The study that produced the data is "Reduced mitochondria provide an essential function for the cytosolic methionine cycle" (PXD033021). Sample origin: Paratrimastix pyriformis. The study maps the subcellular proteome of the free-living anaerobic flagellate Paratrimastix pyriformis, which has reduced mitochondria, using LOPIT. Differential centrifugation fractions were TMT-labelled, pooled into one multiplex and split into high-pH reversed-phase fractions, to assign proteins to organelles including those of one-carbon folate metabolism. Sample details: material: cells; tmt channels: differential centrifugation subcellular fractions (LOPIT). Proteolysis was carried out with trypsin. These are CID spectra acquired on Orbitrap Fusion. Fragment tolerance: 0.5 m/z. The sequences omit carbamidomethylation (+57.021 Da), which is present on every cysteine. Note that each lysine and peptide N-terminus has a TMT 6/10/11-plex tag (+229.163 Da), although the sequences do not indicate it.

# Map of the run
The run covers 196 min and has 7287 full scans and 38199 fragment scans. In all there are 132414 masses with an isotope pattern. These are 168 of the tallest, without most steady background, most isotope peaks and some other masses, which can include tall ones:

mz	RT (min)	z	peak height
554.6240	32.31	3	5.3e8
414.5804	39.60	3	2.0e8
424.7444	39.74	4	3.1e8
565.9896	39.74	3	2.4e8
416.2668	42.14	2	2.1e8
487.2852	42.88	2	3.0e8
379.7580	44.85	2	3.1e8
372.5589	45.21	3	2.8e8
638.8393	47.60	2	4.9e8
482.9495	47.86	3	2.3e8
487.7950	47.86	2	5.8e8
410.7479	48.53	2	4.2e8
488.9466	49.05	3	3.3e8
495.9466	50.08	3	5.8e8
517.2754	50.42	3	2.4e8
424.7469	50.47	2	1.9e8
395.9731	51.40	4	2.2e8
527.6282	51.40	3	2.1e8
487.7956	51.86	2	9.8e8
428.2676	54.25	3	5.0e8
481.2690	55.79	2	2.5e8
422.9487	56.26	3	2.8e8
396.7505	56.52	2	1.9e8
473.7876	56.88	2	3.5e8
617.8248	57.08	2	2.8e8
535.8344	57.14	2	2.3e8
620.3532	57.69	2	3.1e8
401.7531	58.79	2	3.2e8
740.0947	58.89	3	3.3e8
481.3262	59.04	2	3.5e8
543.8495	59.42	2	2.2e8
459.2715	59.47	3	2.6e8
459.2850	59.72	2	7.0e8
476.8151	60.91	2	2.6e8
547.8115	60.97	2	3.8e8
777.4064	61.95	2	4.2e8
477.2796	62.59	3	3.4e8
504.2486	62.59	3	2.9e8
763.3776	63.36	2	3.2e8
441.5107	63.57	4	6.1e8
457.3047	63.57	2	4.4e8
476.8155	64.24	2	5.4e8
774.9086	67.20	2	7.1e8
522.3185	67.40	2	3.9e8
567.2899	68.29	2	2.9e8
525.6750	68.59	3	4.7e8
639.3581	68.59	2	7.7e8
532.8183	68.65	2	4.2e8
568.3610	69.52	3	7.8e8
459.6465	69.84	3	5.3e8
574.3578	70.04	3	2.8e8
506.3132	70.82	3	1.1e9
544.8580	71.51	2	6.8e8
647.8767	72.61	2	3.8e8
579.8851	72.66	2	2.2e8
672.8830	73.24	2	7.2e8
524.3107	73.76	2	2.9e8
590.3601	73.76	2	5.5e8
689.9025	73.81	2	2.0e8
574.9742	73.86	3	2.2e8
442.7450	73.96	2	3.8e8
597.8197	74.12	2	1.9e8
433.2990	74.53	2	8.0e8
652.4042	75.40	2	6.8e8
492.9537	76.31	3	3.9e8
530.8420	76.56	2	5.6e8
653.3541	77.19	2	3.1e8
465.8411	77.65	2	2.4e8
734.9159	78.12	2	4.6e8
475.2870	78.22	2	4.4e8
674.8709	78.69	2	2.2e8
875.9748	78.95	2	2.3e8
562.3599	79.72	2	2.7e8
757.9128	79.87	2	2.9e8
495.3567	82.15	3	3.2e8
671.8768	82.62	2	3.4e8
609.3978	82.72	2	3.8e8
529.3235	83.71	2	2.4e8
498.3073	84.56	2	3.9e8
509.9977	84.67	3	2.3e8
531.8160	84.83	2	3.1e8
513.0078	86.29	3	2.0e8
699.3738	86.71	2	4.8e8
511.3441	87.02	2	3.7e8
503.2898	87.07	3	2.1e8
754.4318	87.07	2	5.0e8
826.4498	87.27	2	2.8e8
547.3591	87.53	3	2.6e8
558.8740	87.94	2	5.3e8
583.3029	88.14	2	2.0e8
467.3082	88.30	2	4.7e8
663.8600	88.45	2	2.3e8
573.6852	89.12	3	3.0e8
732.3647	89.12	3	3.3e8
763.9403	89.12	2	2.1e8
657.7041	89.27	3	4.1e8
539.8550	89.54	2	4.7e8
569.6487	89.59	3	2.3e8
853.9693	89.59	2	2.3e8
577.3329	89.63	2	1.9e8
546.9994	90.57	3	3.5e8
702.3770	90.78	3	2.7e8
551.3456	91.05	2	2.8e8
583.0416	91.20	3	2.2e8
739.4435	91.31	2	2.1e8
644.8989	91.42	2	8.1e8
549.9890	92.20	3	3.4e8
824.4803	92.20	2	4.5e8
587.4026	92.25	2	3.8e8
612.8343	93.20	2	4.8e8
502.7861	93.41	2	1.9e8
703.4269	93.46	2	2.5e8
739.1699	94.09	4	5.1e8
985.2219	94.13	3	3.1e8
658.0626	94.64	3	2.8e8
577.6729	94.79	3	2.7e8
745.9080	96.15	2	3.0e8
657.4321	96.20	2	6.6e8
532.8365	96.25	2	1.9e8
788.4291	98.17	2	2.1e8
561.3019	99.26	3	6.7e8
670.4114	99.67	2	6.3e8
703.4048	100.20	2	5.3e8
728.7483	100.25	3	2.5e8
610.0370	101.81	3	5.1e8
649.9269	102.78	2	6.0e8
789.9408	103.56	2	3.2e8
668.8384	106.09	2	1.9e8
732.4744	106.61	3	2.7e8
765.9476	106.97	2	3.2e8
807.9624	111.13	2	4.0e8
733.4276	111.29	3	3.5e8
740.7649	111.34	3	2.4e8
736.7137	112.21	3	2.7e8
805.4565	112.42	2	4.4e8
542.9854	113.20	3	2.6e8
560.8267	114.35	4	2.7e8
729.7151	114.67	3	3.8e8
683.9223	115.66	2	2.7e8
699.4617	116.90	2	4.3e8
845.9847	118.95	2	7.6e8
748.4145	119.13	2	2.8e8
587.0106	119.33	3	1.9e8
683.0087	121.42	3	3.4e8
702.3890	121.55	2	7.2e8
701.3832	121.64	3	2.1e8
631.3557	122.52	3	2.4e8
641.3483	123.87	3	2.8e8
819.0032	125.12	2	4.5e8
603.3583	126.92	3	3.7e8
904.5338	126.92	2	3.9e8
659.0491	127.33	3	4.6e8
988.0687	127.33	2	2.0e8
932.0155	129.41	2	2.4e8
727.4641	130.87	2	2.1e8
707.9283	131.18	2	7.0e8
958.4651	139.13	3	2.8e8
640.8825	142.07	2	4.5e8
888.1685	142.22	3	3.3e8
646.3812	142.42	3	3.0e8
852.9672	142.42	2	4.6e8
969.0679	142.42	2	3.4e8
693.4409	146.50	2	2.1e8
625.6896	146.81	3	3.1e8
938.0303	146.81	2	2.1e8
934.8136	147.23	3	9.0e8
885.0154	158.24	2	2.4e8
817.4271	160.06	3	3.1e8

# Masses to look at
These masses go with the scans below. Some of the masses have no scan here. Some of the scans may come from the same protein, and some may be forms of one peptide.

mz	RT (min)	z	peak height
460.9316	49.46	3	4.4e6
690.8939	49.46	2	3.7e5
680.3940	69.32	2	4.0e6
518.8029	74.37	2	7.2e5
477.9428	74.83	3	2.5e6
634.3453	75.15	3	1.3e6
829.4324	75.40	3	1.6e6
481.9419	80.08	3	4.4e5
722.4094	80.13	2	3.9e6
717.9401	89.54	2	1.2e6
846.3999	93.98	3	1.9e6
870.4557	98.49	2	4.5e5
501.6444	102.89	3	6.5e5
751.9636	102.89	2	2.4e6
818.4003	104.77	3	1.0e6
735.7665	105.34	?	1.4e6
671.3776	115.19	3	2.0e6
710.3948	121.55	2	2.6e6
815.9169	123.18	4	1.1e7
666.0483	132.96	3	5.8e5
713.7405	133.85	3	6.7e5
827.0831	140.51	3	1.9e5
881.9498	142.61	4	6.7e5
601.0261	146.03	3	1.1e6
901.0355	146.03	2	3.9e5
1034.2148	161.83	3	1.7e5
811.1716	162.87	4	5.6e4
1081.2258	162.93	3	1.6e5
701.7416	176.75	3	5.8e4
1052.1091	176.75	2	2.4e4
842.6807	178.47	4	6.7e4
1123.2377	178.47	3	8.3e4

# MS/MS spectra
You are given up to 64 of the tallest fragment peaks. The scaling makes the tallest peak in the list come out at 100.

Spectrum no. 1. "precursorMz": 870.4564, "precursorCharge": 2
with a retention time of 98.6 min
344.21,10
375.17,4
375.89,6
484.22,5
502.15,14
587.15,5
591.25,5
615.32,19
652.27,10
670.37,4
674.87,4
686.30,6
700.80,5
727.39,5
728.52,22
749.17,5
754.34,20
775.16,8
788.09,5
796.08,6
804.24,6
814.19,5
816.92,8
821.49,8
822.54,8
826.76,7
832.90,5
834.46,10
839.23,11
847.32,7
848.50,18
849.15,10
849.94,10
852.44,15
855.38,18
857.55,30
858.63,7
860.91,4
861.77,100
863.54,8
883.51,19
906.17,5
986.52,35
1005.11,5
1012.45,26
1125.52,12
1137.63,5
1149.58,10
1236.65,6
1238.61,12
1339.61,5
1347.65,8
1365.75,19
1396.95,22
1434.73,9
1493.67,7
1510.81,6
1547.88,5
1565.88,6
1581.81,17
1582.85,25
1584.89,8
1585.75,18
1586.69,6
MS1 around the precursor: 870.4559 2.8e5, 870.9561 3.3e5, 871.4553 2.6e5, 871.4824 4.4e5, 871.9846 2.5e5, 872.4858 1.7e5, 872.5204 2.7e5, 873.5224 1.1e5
Marked peaks:
375.17 y(3) +SIR
591.25 y(5) +SE
754.34 y(6) +Y
883.51 y(7) +E
1012.45 y(8) +E
1125.52 y(9) +I
1238.61 y(10) +L
1339.61 y(11) +T
670.37 y(11)++
344.21 b(1) +N
502.15 b(3) +GT
615.32 b(4) +L
728.52 b(5) +I
857.55 b(6) +E
986.52 b(7) +E
1149.58 b(8) +Y
1236.65 b(9) +S
1365.75 b(10) +E
1565.88 b(12) +SI
484.22 b(3)-H2O
1347.65 b(10)-H2O
1434.73 b(11)-H2O
1547.88 b(12)-H2O
861.77 parent-H2O++
858.63 b(6) iso1
Peptide candidates:
* NGTLIEEYSESIR | 99%
From: Phospholipid-transporting ATPase (PAPYR_2665, A0ABQ8URX3)

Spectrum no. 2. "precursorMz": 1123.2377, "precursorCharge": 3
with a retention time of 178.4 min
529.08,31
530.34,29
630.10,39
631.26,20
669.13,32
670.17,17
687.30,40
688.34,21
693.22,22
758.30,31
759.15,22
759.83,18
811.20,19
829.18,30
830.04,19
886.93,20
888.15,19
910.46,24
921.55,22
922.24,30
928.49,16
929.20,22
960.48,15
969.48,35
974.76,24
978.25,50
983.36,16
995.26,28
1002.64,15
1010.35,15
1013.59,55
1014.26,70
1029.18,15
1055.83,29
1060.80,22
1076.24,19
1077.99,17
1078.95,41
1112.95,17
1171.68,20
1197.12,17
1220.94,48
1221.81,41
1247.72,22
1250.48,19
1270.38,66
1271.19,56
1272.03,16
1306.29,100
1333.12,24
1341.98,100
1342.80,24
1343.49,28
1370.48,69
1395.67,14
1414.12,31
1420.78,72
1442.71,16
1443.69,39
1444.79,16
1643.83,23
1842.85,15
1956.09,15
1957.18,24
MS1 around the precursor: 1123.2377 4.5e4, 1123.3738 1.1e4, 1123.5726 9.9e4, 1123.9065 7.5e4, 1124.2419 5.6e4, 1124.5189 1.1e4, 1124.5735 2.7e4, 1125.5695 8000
Marked peaks:
529.08 y(5)
630.10 y(6) +T
687.30 y(7) +G
758.30 y(8) +A
829.18 y(9) +A
928.49 y(10) +V
1112.95 y(24)++
1343.49 b(13)
1442.71 b(14) +V
921.55 b(19)++
978.25 b(20)++ +L
1013.59 b(21)++ +A
1077.99 b(22)++ +E
1220.94 b(24)++ +WV
1270.38 b(25)++ +V
811.20 y(9)-H2O
910.46 y(10)-H2O
1010.35 y(11)-NH3
1395.67 y(14)-H2O
631.26 y(6) iso1
688.34 y(7) iso1
830.04 y(9) iso1
Peptide candidates:
* LVASADAGDDGAAVAEGAALAEWVVAAGTPDAAR | 90%
From: REJ domain (PAPYR_7298, A0ABQ8UDE2)

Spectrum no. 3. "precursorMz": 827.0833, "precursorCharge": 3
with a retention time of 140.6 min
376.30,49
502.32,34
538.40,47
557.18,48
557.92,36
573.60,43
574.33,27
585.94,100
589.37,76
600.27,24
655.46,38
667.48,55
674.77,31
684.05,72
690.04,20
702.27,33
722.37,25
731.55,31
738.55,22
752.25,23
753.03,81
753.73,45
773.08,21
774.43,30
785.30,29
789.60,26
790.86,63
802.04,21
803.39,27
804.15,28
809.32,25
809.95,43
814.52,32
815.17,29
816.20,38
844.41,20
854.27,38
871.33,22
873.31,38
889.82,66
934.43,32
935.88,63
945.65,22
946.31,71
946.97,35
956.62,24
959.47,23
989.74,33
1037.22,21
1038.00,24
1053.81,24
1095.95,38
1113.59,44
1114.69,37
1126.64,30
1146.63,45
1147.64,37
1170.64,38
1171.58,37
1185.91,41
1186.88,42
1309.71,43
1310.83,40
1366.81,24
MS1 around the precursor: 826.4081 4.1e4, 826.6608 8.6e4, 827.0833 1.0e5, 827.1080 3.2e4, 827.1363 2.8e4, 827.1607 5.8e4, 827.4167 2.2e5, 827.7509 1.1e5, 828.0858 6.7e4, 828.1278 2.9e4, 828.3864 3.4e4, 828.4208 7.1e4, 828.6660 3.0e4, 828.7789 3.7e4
Marked peaks:
502.32 y(4)
589.37 y(5) +S
844.41 y(8) +AAL
959.47 y(9) +D
1113.59 y(11) +PG
557.18 y(11)++
1170.64 y(12) +G
585.94 y(12)++
667.48 y(13)++ +Y
731.55 y(15)++ +GA
1146.63 b(9)
1309.71 b(10) +Y
1366.81 b(11) +G
684.05 b(11)++
854.27 b(15)++
889.82 b(16)++ +A
946.31 b(17)++ +L
989.74 b(18)++ +S
1095.95 b(20)++ +LV
1037.22 b(19)-H2O++
774.43 a(5)
1114.69 y(11) iso1
1147.64 b(9) iso1
1310.83 b(10) iso1
Peptide candidates:
* LWADSSEGAYGPGDAALSLVDR | 99%
From: REJ domain (PAPYR_7298, A0ABQ8UDE2)

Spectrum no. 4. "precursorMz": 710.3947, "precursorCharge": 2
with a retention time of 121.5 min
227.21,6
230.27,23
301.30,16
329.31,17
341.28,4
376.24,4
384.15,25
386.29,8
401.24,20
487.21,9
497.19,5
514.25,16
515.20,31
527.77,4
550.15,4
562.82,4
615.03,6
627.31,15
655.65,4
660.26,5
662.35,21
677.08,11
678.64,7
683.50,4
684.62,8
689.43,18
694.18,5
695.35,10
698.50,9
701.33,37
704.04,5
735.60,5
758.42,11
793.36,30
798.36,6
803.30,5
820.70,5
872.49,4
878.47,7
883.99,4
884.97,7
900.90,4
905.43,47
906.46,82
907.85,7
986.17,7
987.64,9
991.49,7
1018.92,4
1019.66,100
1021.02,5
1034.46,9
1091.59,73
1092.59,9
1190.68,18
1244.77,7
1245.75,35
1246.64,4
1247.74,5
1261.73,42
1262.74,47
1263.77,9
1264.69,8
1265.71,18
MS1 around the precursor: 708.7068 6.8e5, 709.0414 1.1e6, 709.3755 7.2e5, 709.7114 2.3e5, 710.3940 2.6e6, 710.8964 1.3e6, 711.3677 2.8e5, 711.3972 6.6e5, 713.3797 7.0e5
Marked peaks:
401.24 y(3) +PER
514.25 y(4) +L
627.31 y(5) +L
758.42 y(6) +M
905.43 y(7) +F
1034.46 y(8) +E
1091.59 y(9) +G
329.31 b(1) +V
386.29 b(2) +G
515.20 b(3) +E
662.35 b(4) +F
793.36 b(5) +M
906.46 b(6) +L
1019.66 b(7) +L
1245.75 b(9) +PE
384.15 y(3)-NH3
301.30 a(1)
487.21 a(3)
878.47 a(6)
701.33 parent-H2O++
1092.59 y(9) iso1
1246.64 b(9) iso1
Peptide candidates:
* VGEFMLLPER | 99%
From: Multidrug resistance-associated protein (PAPYR_10096, A0ABQ8UDV7)

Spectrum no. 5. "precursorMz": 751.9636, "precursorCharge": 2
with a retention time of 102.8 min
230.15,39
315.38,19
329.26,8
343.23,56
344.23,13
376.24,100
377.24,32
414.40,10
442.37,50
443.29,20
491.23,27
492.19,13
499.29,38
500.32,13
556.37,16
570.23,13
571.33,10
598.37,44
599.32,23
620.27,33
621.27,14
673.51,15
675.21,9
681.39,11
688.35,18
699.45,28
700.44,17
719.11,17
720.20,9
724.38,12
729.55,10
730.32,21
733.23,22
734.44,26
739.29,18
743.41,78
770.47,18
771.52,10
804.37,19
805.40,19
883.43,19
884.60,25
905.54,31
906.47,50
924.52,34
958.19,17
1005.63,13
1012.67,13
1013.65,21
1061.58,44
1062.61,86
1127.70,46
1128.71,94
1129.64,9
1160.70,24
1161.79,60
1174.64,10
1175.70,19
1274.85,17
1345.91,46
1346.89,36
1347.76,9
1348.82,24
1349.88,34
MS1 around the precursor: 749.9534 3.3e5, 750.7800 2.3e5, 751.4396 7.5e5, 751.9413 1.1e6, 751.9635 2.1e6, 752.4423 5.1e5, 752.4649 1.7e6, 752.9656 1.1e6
Marked peaks:
376.24 y(1) +K
491.23 y(2) +D
620.27 y(3) +E
804.37 y(5) +AI
905.54 y(6) +T
1061.58 y(8) +GV
1160.70 y(9) +V
343.23 b(1) +L
442.37 b(2) +V
499.29 b(3) +G
598.37 b(4) +V
699.45 b(5) +T
770.47 b(6) +A
883.43 b(7) +I
1012.67 b(8) +E
1127.70 b(9) +D
681.39 b(5)-H2O
315.38 a(1)
414.40 a(2)
743.41 parent-H2O++
377.24 y(1) iso1
443.29 b(2) iso1
500.32 b(3) iso1
599.32 b(4) iso1
621.27 y(3) iso1
771.52 b(6) iso1
Peptide candidates:
* LVGVTAIEDK | 99%
From: Phospholipid-transporting ATPase (PAPYR_2665, A0ABQ8URX3)

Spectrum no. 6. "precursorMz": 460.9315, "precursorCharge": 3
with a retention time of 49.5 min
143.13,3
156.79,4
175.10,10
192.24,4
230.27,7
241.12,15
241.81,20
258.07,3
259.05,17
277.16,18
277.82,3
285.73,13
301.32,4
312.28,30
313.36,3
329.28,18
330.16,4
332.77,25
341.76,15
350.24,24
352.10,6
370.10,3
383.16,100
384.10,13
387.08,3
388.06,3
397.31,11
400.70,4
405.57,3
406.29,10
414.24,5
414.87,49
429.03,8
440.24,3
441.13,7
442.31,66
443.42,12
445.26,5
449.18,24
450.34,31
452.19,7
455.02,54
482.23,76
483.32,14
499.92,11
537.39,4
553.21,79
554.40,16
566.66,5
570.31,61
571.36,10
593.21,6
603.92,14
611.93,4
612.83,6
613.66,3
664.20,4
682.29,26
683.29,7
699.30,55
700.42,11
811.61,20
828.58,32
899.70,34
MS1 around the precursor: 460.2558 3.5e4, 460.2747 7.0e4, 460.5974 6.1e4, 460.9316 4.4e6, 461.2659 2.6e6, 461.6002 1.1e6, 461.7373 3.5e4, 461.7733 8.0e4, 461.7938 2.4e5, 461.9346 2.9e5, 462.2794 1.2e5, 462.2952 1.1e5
Marked peaks:
175.10 y(1) +R
312.28 y(2) +H
383.16 y(3) +A
192.24 y(3)++
482.23 y(4) +V
241.81 y(4)++
553.21 y(5) +A
277.16 y(5)++
682.29 y(6) +E
341.76 y(6)++
406.29 y(7)++ +E
329.28 b(1) +V
442.31 b(2) +I
570.31 b(3) +Q
285.73 b(3)++
699.30 b(4) +E
350.24 b(4)++
828.58 b(5) +E
414.87 b(5)++
899.70 b(6) +A
450.34 b(6)++
499.92 b(7)++ +V
603.92 b(9)++ +AH
332.77 y(6)-H2O++
397.31 y(7)-H2O++
301.32 a(1)
414.24 a(2)
455.02 parent-H2O+++
384.10 y(3) iso1
443.42 b(2) iso1
483.32 y(4) iso1
554.40 y(5) iso1
571.36 b(3) iso1
683.29 y(6) iso1
700.42 b(4) iso1
Peptide candidates:
* VIQEEAVAHR | 99%
From: Multidrug resistance-associated protein (PAPYR_10096, A0ABQ8UDV7)

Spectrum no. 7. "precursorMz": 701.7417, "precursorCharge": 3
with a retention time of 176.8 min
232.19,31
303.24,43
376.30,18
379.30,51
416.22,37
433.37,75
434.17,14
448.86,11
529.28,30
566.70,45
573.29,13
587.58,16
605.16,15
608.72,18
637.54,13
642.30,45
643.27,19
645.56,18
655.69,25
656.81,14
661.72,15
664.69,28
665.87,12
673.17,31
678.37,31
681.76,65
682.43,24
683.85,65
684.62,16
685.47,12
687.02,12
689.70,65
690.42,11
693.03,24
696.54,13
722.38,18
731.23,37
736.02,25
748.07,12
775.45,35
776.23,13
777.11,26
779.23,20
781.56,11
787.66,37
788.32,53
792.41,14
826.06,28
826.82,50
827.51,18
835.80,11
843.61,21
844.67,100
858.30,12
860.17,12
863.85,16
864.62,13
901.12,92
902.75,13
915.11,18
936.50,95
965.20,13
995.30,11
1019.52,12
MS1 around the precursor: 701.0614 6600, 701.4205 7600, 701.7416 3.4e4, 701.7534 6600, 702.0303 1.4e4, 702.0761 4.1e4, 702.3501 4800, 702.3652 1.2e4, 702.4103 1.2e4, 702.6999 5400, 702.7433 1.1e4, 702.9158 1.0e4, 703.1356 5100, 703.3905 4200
Marked peaks:
232.19 y(2) +GR
303.24 y(3) +A
416.22 y(4) +L
529.28 y(5) +L
642.30 y(6) +L
573.29 b(3) +VPM[+15.9949]
775.45 b(5) +TT
1019.52 b(7) +PF
566.70 b(8)++ +L
731.23 b(11)++ +ESL
788.32 b(12)++ +L
844.67 b(13)++ +L
901.12 b(14)++ +L
936.50 b(15)++ +A
965.20 b(16)++ +G
643.27 y(6) iso1
Peptide candidates:
* VPM[+15.9949]TTPFLESLLLLAGR | 90%
From: F-box domain-containing protein (PAPYR_1809, A0ABQ8UY73)

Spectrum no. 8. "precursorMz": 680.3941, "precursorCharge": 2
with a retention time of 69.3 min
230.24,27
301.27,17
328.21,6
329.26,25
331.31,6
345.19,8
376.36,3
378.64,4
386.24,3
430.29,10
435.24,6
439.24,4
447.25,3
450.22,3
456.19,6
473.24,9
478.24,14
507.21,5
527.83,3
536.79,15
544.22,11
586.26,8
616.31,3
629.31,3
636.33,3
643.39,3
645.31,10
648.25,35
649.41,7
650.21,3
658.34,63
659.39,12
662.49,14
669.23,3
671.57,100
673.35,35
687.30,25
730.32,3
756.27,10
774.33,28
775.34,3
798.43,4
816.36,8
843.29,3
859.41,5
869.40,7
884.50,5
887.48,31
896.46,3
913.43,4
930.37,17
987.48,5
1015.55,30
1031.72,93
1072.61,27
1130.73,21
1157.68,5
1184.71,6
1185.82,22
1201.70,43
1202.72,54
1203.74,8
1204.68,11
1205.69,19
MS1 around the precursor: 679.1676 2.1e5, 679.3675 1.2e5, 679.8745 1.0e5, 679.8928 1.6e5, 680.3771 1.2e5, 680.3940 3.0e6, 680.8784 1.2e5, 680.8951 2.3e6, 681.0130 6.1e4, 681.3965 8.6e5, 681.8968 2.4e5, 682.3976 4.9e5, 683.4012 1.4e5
Marked peaks:
345.19 y(3) +GIR
473.24 y(4) +Q
586.26 y(5) +I
687.30 y(6) +T
816.36 y(7) +E
930.37 y(8) +N
1031.72 y(9) +T
329.26 b(1) +V
430.29 b(2) +T
544.22 b(3) +N
673.35 b(4) +E
774.33 b(5) +T
887.48 b(6) +I
1015.55 b(7) +Q
1072.61 b(8) +G
1185.82 b(9) +I
328.21 y(3)-NH3
456.19 y(4)-NH3
798.43 y(7)-H2O
913.43 y(8)-NH3
756.27 b(5)-H2O
869.40 b(6)-H2O
301.27 a(1)
645.31 a(4)
859.41 a(6)
987.48 a(7)
1157.68 a(9)
671.57 parent-H2O++
775.34 b(5) iso1
Peptide candidates:
* VTNETIQGIR | 99%
From: Multidrug resistance-associated protein (PAPYR_10096, A0ABQ8UDV7)

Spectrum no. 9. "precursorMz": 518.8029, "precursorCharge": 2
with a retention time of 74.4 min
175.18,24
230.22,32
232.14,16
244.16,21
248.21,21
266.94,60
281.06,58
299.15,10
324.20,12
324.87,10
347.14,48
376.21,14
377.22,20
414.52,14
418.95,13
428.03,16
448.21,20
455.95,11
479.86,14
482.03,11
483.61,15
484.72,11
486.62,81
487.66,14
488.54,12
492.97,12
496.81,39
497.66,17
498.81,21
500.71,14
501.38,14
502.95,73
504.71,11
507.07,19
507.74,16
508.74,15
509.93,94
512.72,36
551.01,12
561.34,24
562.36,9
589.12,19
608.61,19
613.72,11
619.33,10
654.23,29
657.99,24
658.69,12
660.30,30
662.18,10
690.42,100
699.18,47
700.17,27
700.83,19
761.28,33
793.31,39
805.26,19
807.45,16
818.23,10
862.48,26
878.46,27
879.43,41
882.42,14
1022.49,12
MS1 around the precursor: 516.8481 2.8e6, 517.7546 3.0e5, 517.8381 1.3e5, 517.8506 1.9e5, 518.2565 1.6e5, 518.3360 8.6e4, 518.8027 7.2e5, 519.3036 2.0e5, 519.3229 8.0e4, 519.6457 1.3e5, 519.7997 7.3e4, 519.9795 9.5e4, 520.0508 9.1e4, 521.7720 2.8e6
Marked peaks:
175.18 y(1) +R
347.14 y(3) +AT
660.30 y(6) +ALE
377.22 b(1) +F
448.21 b(2) +A
561.34 b(3) +L
690.42 b(4) +E
761.28 b(5) +A
862.48 b(6) +T
509.93 parent-H2O++
562.36 b(3) iso1
Peptide candidates:
* FALEATR | 75%
From: REJ domain (PAPYR_7298, A0ABQ8UDE2), if the peptide is right

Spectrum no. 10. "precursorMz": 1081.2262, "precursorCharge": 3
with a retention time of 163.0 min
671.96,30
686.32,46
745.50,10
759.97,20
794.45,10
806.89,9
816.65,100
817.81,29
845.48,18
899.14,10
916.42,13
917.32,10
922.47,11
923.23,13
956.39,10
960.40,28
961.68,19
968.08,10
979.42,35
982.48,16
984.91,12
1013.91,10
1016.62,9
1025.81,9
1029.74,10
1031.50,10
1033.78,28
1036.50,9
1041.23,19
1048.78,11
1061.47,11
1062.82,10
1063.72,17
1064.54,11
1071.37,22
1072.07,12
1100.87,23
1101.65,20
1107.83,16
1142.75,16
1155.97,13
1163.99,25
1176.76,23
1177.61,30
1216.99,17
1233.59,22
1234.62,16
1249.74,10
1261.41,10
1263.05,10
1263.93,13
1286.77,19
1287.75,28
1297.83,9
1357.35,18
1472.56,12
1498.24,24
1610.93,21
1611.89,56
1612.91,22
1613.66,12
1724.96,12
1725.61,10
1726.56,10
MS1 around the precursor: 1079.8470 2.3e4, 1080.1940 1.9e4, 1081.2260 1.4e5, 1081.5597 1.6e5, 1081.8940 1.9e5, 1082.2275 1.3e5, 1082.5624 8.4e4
Marked peaks:
916.42 y(8)
1029.74 y(9) +L
1286.77 y(12) +ADA
1610.93 y(15) +PNI
1724.96 y(16) +N
1033.78 y(19)++ +GHF
960.40 b(6)
1061.47 b(7) +T
1176.76 b(8) +D
1233.59 b(9) +G
686.32 b(10)++ +H
816.65 b(12)++ +FN
1013.91 b(16)++
1163.99 b(19)++ +DAL
1263.05 b(21)++ +AQ
845.48 y(7) or b(5)
917.32 y(8) iso1
1234.62 b(9) iso1
Peptide candidates:
* NIQFLDTDGHFNPNIADALAQWGVLSR | 99%
From: Root hair defective 3 gtp-binding protein (PAPYR_8142, A0ABQ8UDQ5)

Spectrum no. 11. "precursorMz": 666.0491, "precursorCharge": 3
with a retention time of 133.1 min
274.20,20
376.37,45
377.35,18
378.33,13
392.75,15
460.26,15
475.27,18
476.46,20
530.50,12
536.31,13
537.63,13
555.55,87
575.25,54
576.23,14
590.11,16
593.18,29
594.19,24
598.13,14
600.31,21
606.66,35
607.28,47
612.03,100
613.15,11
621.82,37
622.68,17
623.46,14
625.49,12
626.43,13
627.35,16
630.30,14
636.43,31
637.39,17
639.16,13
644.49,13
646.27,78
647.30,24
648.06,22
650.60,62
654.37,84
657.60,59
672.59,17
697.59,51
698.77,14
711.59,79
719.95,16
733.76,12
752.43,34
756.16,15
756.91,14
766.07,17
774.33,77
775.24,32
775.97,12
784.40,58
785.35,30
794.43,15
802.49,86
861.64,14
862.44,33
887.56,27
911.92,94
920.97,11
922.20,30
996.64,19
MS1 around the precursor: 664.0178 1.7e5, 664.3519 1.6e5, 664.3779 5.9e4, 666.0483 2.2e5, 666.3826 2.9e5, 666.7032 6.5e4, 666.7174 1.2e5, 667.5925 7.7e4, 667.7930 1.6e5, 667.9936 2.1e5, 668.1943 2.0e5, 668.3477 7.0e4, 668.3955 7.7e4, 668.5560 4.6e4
Marked peaks: -
Peptide candidates: none found

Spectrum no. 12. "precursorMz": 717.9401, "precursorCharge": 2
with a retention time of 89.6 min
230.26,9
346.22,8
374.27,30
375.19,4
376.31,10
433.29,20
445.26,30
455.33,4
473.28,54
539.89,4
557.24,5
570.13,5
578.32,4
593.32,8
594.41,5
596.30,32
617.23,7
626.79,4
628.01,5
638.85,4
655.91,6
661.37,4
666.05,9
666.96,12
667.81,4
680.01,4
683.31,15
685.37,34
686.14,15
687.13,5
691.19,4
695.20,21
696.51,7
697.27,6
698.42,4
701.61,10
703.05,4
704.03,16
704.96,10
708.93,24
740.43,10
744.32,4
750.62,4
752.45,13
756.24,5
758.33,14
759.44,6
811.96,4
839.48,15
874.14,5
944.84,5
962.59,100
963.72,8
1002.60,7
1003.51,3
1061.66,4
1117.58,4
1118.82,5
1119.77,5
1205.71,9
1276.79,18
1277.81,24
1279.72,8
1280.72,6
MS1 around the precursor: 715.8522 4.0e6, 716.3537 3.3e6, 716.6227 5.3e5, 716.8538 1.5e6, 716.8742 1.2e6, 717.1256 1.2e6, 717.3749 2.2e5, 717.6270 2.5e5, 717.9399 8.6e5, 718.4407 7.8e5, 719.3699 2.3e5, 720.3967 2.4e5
Marked peaks:
376.31 y(1) +K
433.29 y(2) +G
596.30 y(3) +Y
752.45 y(5) +GV
962.59 y(7) +PL
1061.66 y(8) +V
374.27 b(2) +GS
473.28 b(3) +V
683.31 b(5) +PL
740.43 b(6) +G
839.48 b(7) +V
1002.60 b(8) +Y
578.32 y(3)-H2O
455.33 b(3)-H2O
346.22 a(2)
445.26 a(3)
708.93 parent-H2O++
375.19 b(2) iso1
963.72 y(7) iso1
1003.51 b(8) iso1
Peptide candidates:
* GSVPLGVYGK | 99%
From: Multidrug resistance-associated protein (PAPYR_10096, A0ABQ8UDV7)

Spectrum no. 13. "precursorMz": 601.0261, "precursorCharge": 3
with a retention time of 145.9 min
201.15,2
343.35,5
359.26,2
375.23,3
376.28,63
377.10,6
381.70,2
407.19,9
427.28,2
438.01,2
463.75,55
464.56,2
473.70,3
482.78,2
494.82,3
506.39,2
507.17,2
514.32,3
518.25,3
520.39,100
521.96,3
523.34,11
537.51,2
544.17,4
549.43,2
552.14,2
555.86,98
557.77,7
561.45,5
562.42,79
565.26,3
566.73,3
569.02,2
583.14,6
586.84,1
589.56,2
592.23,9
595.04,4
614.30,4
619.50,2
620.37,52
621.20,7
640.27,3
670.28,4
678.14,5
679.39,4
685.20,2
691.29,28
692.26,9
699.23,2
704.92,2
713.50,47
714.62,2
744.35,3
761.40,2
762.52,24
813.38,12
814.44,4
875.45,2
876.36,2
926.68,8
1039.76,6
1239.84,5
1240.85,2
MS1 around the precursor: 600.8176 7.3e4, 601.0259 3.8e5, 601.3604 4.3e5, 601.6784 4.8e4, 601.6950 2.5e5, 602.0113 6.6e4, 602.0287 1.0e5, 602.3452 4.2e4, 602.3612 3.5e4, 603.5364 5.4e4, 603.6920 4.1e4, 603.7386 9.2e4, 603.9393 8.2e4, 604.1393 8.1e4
Marked peaks:
376.28 y(1) +K
562.42 y(2) +W
691.29 y(3) +E
762.52 y(4) +A
875.45 y(5) +L
494.82 y(6)++ +L
614.30 b(4)
813.38 b(6) +AQ
407.19 b(6)++
926.68 b(7) +L
463.75 b(7)++
1039.76 b(8) +L
520.39 b(8)++
555.86 b(9)++ +A
1239.84 b(10) +E
620.37 b(10)++
713.50 b(11)++ +W
377.10 y(1) iso1
692.26 y(3) iso1
814.44 b(6) iso1
1240.85 b(10) iso1
Peptide candidates:
* EALAAQLLAEWK | 99%
From: Multidrug resistance-associated protein (PAPYR_10096, A0ABQ8UDV7)

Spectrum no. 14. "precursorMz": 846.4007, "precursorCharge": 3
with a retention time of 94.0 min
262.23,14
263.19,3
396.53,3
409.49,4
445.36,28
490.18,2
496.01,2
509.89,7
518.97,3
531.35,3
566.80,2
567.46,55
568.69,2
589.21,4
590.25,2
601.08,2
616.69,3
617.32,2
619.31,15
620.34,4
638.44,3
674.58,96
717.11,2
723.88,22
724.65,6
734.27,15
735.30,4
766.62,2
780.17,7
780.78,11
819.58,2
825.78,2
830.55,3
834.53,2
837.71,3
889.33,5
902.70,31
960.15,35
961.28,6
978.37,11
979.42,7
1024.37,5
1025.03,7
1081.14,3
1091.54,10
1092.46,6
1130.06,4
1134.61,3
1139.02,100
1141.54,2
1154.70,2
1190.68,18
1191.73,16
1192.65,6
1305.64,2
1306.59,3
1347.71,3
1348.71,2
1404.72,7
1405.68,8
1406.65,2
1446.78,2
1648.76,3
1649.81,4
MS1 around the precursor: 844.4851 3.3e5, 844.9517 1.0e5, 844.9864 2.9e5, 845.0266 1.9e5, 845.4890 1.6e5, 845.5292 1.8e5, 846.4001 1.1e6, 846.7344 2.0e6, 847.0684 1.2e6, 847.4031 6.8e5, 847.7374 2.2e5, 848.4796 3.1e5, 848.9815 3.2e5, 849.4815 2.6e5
Marked peaks:
262.23 y(2) +SR
619.31 y(5) +ELD
734.27 y(6) +D
978.37 y(8) +ED
1091.54 y(9) +L
1190.68 y(10) +V
1305.64 y(11) +D
1404.72 y(12) +V
1648.76 y(14) +ED
445.36 b(6)++
509.89 b(7)++ +E
567.46 b(8)++ +D
1347.71 b(10) +VD
674.58 b(10)++
1446.78 b(11) +V
723.88 b(11)++
780.78 b(12)++ +L
902.70 b(14)++ +ED
960.15 b(15)++ +D
1081.14 b(17)++ +EL
1139.02 b(18)++ +D
620.34 y(5) iso1
735.30 y(6) iso1
979.42 y(8) iso1
1092.46 y(9) iso1
1191.73 y(10) iso1
1348.71 b(10) iso1
Peptide candidates:
* GYRPADEDVDVLEDDELDSR | 99%
From: F-box domain-containing protein (PAPYR_1809, A0ABQ8UY73)

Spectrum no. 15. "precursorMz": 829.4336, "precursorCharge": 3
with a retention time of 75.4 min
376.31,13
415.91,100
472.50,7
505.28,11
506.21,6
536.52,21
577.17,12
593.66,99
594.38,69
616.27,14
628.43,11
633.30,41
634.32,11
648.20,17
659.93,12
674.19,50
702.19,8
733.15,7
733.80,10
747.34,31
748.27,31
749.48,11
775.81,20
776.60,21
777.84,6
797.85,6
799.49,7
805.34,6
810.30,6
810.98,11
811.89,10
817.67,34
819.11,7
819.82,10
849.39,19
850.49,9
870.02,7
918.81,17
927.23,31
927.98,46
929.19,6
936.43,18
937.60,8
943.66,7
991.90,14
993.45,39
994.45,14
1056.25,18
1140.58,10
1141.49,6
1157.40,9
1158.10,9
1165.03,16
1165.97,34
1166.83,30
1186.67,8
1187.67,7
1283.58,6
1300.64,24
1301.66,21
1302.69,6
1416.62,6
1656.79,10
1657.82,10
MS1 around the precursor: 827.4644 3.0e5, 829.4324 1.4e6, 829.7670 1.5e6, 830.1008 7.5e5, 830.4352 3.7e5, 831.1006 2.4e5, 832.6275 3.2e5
Marked peaks:
376.31 y(1) +K
505.28 y(2) +E
633.30 y(3) +Q
849.39 y(5) +TD
936.43 y(6) +S
993.45 y(7) +G
1140.58 y(8) +F
1300.64 y(9) +C
1656.79 y(12) +LQD
415.91 b(3)++ +KQD
943.66 b(4) +L
472.50 b(4)++
536.52 b(5)++ +Q
1186.67 b(6) +D
593.66 b(6)++
674.19 b(7)++ +C
747.34 b(8)++ +F
775.81 b(9)++ +G
870.02 b(11)++ +ST
927.23 b(12)++ +D
991.90 b(13)++ +Q
1056.25 b(14)++ +E
616.27 y(3)-NH3
1283.58 y(9)-NH3
810.30 b(10)-H2O++
819.82 y(12)-H2O++ or b(10)++
634.32 y(3) iso1
850.49 y(5) iso1
937.60 y(6) iso1
994.45 y(7) iso1
1141.49 y(8) iso1
1187.67 b(6) iso1
1301.66 y(9) iso1
1657.82 y(12) iso1
Peptide candidates:
* KQDLQDCFGSTDQEK | 99%
From: Ribosome maturation protein SBDS (PAPYR_10528, A0ABQ8U9J8)

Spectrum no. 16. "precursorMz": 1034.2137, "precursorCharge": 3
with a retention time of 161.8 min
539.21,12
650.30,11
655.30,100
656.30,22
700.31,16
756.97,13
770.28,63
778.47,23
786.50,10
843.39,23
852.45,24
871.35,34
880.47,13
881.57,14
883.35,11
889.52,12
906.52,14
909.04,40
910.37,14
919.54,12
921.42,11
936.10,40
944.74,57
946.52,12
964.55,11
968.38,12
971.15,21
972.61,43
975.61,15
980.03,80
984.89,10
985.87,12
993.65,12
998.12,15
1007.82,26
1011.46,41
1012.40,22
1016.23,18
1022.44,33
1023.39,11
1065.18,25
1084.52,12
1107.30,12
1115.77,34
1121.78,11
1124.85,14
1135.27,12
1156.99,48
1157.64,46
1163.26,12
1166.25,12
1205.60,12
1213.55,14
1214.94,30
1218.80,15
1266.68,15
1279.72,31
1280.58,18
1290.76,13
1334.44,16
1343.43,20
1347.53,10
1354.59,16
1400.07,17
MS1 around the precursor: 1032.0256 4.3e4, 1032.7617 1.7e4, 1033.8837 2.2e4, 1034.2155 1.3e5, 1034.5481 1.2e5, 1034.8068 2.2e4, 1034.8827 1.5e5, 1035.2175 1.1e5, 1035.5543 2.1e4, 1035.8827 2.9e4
Marked peaks:
655.30 y(6)
770.28 y(7) +D
871.35 y(8) +T
972.61 y(9) +T
1213.55 y(12) +ALG
1290.76 y(25)++
1354.59 y(26)++ +Q
778.47 b(4)
906.52 b(5) +Q
1279.72 b(9)
852.45 b(13)++
909.04 b(14)++ +L
944.74 b(15)++ +A
980.03 b(16)++ +A
1065.18 b(18)++ +LG
1115.77 b(19)++ +T
1166.25 b(20)++ +T
1343.43 b(24)++
1400.07 b(25)++ +L
889.52 b(5)-NH3
971.15 b(16)-H2O++
656.30 y(6) iso1
1280.58 b(9) iso1
Peptide candidates:
* YQWAQQSGTPVDLLAALGTTDPAALQR | 90%
From: REJ domain (PAPYR_7298, A0ABQ8UDE2)

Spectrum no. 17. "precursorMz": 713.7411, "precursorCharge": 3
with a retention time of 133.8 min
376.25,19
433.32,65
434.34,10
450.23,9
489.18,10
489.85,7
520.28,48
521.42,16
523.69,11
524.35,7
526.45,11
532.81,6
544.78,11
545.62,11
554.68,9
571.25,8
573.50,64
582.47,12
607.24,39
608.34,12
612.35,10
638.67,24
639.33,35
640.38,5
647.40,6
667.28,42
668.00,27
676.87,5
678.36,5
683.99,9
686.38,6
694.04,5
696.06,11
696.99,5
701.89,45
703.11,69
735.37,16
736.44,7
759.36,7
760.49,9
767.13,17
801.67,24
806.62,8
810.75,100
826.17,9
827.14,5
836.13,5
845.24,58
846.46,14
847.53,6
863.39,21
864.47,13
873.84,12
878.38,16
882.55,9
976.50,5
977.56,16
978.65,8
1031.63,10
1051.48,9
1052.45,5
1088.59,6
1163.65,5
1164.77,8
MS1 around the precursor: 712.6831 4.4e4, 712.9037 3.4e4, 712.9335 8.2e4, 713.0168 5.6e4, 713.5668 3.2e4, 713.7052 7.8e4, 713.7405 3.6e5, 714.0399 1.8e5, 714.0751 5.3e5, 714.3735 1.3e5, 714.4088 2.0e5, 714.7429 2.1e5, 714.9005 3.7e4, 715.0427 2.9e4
Marked peaks:
376.25 y(1) +K
433.32 y(2) +G
520.28 y(3) +S
607.24 y(4) +S
735.37 y(5) +Q
863.39 y(7) +GA
976.50 y(8) +L
678.36 b(4)
878.38 b(6) +SL
977.56 b(7) +V
532.81 b(8)++ +S
1163.65 b(9) +V
582.47 b(9)++
639.33 b(10)++ +L
667.28 b(11)++ +G
703.11 b(12)++ +A
767.13 b(13)++ +Q
810.75 b(14)++ +S
882.55 b(16)++ +SG
573.50 b(9)-H2O++
694.04 b(12)-H2O++
801.67 b(14)-H2O++
845.24 b(15)-H2O++
489.18 y(8)++ or b(7)++
434.34 y(2) iso1
521.42 y(3) iso1
608.34 y(4) iso1
736.44 y(5) iso1
864.47 y(7) iso1
978.65 b(7) iso1
Peptide candidates:
* GLDYSLVSVLGAQSSGK | 99%
From: Root hair defective 3 gtp-binding protein (PAPYR_8142, A0ABQ8UDQ5)

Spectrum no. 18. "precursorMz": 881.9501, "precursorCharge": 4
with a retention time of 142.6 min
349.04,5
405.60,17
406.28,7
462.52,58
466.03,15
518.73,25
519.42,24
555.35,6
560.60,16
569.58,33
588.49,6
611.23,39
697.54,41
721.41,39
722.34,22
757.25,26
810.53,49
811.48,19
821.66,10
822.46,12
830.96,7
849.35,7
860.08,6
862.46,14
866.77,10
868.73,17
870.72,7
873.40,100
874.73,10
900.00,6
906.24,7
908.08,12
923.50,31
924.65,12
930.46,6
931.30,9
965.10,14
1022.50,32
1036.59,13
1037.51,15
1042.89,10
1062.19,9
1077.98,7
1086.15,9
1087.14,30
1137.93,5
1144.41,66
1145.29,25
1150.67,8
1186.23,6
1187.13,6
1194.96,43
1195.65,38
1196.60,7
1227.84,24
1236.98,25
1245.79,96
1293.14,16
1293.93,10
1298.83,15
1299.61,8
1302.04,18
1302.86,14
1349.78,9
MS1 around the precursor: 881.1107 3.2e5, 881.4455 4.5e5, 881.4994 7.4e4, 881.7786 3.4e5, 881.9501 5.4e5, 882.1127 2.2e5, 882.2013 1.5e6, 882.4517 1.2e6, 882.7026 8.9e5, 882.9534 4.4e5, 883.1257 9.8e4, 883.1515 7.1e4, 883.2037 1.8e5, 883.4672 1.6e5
Marked peaks:
930.46 y(8)
466.03 y(8)++
721.41 y(12)++
821.66 y(14)++ +EA
965.10 y(17)++ +DGD
1144.41 y(20)++ +DEN
1194.96 y(21)++ +T
1302.04 y(23)++ +LT
555.35 b(3) +VPE
697.54 b(5) +AA
810.53 b(6) +L
923.50 b(7) +L
462.52 b(7)++
1036.59 b(8) +L
1137.93 b(9) +T
569.58 b(9)++
1042.89 b(18)++
757.25 y(13)++ or y(20)-H2O+++
811.48 b(6) iso1
924.65 b(7) iso1
Peptide candidates:
* VPEAALLLTTDENDGDEAPEREPPVFFAPR | 90%
From: F-box domain-containing protein (PAPYR_1809, A0ABQ8UY73)

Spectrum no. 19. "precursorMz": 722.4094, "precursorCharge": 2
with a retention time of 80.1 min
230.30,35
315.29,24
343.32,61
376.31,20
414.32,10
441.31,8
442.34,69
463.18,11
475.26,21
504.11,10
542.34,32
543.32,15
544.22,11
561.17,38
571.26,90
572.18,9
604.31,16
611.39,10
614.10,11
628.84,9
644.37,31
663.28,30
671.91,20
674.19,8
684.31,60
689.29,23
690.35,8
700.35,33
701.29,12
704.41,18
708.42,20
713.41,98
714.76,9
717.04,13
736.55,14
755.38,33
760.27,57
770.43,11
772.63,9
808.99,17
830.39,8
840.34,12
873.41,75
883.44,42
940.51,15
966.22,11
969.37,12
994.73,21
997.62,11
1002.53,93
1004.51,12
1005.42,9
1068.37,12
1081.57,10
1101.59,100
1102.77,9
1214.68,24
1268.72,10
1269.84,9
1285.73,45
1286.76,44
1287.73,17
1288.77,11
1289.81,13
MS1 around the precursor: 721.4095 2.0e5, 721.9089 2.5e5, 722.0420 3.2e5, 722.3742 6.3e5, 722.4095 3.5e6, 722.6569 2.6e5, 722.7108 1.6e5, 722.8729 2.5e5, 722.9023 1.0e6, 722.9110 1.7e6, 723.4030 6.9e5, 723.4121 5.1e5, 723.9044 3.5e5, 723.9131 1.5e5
Marked peaks:
504.11 y(6)
561.17 y(7) +G
689.29 y(8) +Q
760.27 y(9) +A
873.41 y(10) +L
1002.53 y(11) +E
1101.59 y(12) +V
343.32 b(1) +L
442.34 b(2) +V
571.26 b(3) +E
684.31 b(4) +L
755.38 b(5) +A
883.44 b(6) +Q
940.51 b(7) +G
997.62 b(8) +G
1081.57 b(9)-NH3
315.29 a(1)
414.32 a(2)
713.41 parent-H2O++
572.18 b(3) iso1
690.35 y(8) iso1
1102.77 y(12) iso1
Peptide candidates:
* LVELAQGGTGGGR | 99%
From: Multidrug resistance-associated protein (PAPYR_10096, A0ABQ8UDV7)

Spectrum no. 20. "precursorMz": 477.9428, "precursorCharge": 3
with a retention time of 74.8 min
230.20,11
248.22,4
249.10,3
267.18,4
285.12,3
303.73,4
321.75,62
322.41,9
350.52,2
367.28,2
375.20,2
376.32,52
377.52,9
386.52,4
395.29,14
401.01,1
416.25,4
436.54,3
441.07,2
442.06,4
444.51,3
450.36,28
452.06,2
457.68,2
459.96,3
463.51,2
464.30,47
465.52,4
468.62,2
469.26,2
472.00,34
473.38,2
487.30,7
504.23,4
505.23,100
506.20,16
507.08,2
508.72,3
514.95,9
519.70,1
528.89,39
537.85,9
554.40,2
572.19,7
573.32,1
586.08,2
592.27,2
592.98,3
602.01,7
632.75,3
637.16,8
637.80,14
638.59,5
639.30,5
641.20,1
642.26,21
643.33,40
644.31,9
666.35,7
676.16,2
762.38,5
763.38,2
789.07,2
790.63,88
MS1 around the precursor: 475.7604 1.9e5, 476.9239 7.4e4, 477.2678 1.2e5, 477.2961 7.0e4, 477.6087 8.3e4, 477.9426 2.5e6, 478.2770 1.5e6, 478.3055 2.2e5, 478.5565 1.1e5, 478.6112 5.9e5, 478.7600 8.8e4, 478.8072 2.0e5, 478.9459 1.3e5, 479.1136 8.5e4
Marked peaks:
376.32 y(1) +K
505.23 y(2) +E
642.26 y(3) +H
395.29 y(4)++ +F
508.72 y(7)++ +VGA
416.25 b(1) +W
572.19 b(3) +VG
643.33 b(4) +A
322.41 b(4)++
464.30 b(6)++ +FH
528.89 b(7)++ +E
450.36 y(6)-H2O++
472.00 parent-H2O+++
377.52 y(1) iso1
506.20 y(2) iso1
573.32 b(3) iso1
644.31 b(4) iso1
Peptide candidates:
* WVGAFHEK | 99%
From: Multidrug resistance-associated protein (PAPYR_10096, A0ABQ8UDV7)

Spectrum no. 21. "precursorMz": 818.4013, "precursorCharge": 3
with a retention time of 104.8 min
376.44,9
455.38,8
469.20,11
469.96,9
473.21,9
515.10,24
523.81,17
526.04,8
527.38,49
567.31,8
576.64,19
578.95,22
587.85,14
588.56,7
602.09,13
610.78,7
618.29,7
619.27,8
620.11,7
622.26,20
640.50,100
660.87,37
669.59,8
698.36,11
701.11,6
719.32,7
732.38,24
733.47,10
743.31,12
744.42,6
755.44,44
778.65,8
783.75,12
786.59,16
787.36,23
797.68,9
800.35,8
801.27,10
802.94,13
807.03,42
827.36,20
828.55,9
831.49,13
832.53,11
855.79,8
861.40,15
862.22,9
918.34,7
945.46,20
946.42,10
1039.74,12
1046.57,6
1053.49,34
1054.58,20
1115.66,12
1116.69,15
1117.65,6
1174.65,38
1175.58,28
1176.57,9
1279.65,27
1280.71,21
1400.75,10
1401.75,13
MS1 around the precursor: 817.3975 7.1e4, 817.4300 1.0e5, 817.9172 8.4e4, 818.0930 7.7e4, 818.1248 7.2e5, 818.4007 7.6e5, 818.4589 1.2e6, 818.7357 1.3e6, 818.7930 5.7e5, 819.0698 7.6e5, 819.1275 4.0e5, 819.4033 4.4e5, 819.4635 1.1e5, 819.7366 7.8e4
Marked peaks:
827.36 y(7)
1053.49 y(9) +PE
527.38 y(9)++
1279.65 y(11) +PE
640.50 y(11)++
622.26 b(4)
719.32 b(5) +P
945.46 b(7) +PE
1046.57 b(8) +T
1174.65 b(9) +Q
1400.75 b(11) +PE
701.11 b(11)++
828.55 y(7) iso1
946.42 b(7) iso1
1054.58 y(9) iso1
1175.58 b(9) iso1
1280.71 y(11) iso1
Peptide candidates:
* MFGGPPETQPEPEPSPEELR | 90%
From: F-box domain-containing protein (PAPYR_1809, A0ABQ8UY73)

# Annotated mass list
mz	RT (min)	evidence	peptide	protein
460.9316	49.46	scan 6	VIQEEAVAHR	Multidrug resistance-associated protein (A0ABQ8UDV7)
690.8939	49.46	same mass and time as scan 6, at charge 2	VIQEEAVAHR	Multidrug resistance-associated protein (A0ABQ8UDV7)
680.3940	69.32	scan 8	VTNETIQGIR	Multidrug resistance-associated protein (A0ABQ8UDV7)
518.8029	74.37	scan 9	FALEATR (uncertain)	REJ domain (A0ABQ8UDE2), if the peptide is right
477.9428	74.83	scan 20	WVGAFHEK	Multidrug resistance-associated protein (A0ABQ8UDV7)
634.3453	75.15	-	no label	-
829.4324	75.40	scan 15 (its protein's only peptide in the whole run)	KQDLQDCFGSTDQEK	Ribosome maturation protein SBDS (A0ABQ8U9J8) (rests on one peptide)
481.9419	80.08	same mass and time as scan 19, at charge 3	LVELAQGGTGGGR	Multidrug resistance-associated protein (A0ABQ8UDV7)
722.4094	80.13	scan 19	LVELAQGGTGGGR	Multidrug resistance-associated protein (A0ABQ8UDV7)
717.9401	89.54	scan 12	GSVPLGVYGK	Multidrug resistance-associated protein (A0ABQ8UDV7)
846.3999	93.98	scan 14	GYRPADEDVDVLEDDELDSR	F-box domain-containing protein (A0ABQ8UY73)
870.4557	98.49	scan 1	NGTLIEEYSESIR	Phospholipid-transporting ATPase (A0ABQ8URX3)
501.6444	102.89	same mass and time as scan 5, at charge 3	LVGVTAIEDK	Phospholipid-transporting ATPase (A0ABQ8URX3)
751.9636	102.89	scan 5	LVGVTAIEDK	Phospholipid-transporting ATPase (A0ABQ8URX3)
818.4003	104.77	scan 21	MFGGPPETQPEPEPSPEELR	F-box domain-containing protein (A0ABQ8UY73)
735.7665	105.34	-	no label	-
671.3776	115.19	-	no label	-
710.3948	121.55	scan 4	VGEFMLLPER	Multidrug resistance-associated protein (A0ABQ8UDV7)
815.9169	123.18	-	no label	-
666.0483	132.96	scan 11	no label	-
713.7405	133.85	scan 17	GLDYSLVSVLGAQSSGK	Root hair defective 3 gtp-binding protein (A0ABQ8UDQ5)
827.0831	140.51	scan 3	LWADSSEGAYGPGDAALSLVDR	REJ domain (A0ABQ8UDE2)
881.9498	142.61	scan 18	VPEAALLLTTDENDGDEAPEREPPVFFAPR	F-box domain-containing protein (A0ABQ8UY73)
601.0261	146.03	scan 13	EALAAQLLAEWK	Multidrug resistance-associated protein (A0ABQ8UDV7)
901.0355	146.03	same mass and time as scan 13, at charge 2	EALAAQLLAEWK	Multidrug resistance-associated protein (A0ABQ8UDV7)
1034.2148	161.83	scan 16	YQWAQQSGTPVDLLAALGTTDPAALQR	REJ domain (A0ABQ8UDE2)
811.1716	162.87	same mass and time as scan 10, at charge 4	NIQFLDTDGHFNPNIADALAQWGVLSR	Root hair defective 3 gtp-binding protein (A0ABQ8UDQ5)
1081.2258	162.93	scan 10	NIQFLDTDGHFNPNIADALAQWGVLSR	Root hair defective 3 gtp-binding protein (A0ABQ8UDQ5)
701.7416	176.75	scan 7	VPM[+15.9949]TTPFLESLLLLAGR	F-box domain-containing protein (A0ABQ8UY73)
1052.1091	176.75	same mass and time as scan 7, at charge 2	VPM[+15.9949]TTPFLESLLLLAGR	F-box domain-containing protein (A0ABQ8UY73)
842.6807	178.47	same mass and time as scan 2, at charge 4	LVASADAGDDGAAVAEGAALAEWVVAAGTPDAAR	REJ domain (A0ABQ8UDE2)
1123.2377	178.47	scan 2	LVASADAGDDGAAVAEGAALAEWVVAAGTPDAAR	REJ domain (A0ABQ8UDE2)

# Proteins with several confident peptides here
- Scans 1 and 5: 2 peptides of Phospholipid-transporting ATPase (PAPYR_2665, A0ABQ8URX3). These scans cover residues 64-76 and 692-701 of its 1181 residues.
- Scans 2, 3 and 16: 3 peptides of REJ domain (PAPYR_7298, A0ABQ8UDE2). These scans cover residues 1813-1834, 3268-3301 and 4738-4764 of its 6100 residues. Scan 9 may belong here too.
- Scans 4, 6, 8, 12, 13, 19 and 20: 7 peptides of Multidrug resistance-associated protein (PAPYR_10096, A0ABQ8UDV7). These scans cover residues 299-308, 409-418, 514-525, 609-618, 985-994, 1217-1224 and 1435-1447 of its 1640 residues.
- Scans 7, 14, 18 and 21: 4 peptides of F-box domain-containing protein (PAPYR_1809, A0ABQ8UY73). These scans cover residues 551-570, 1496-1525, 1730-1746 and 1845-1864 of its 1918 residues.
- Scans 10 and 17: 2 peptides of Root hair defective 3 gtp-binding protein (PAPYR_8142, A0ABQ8UDQ5). These scans cover residues 35-78 of its 452 residues.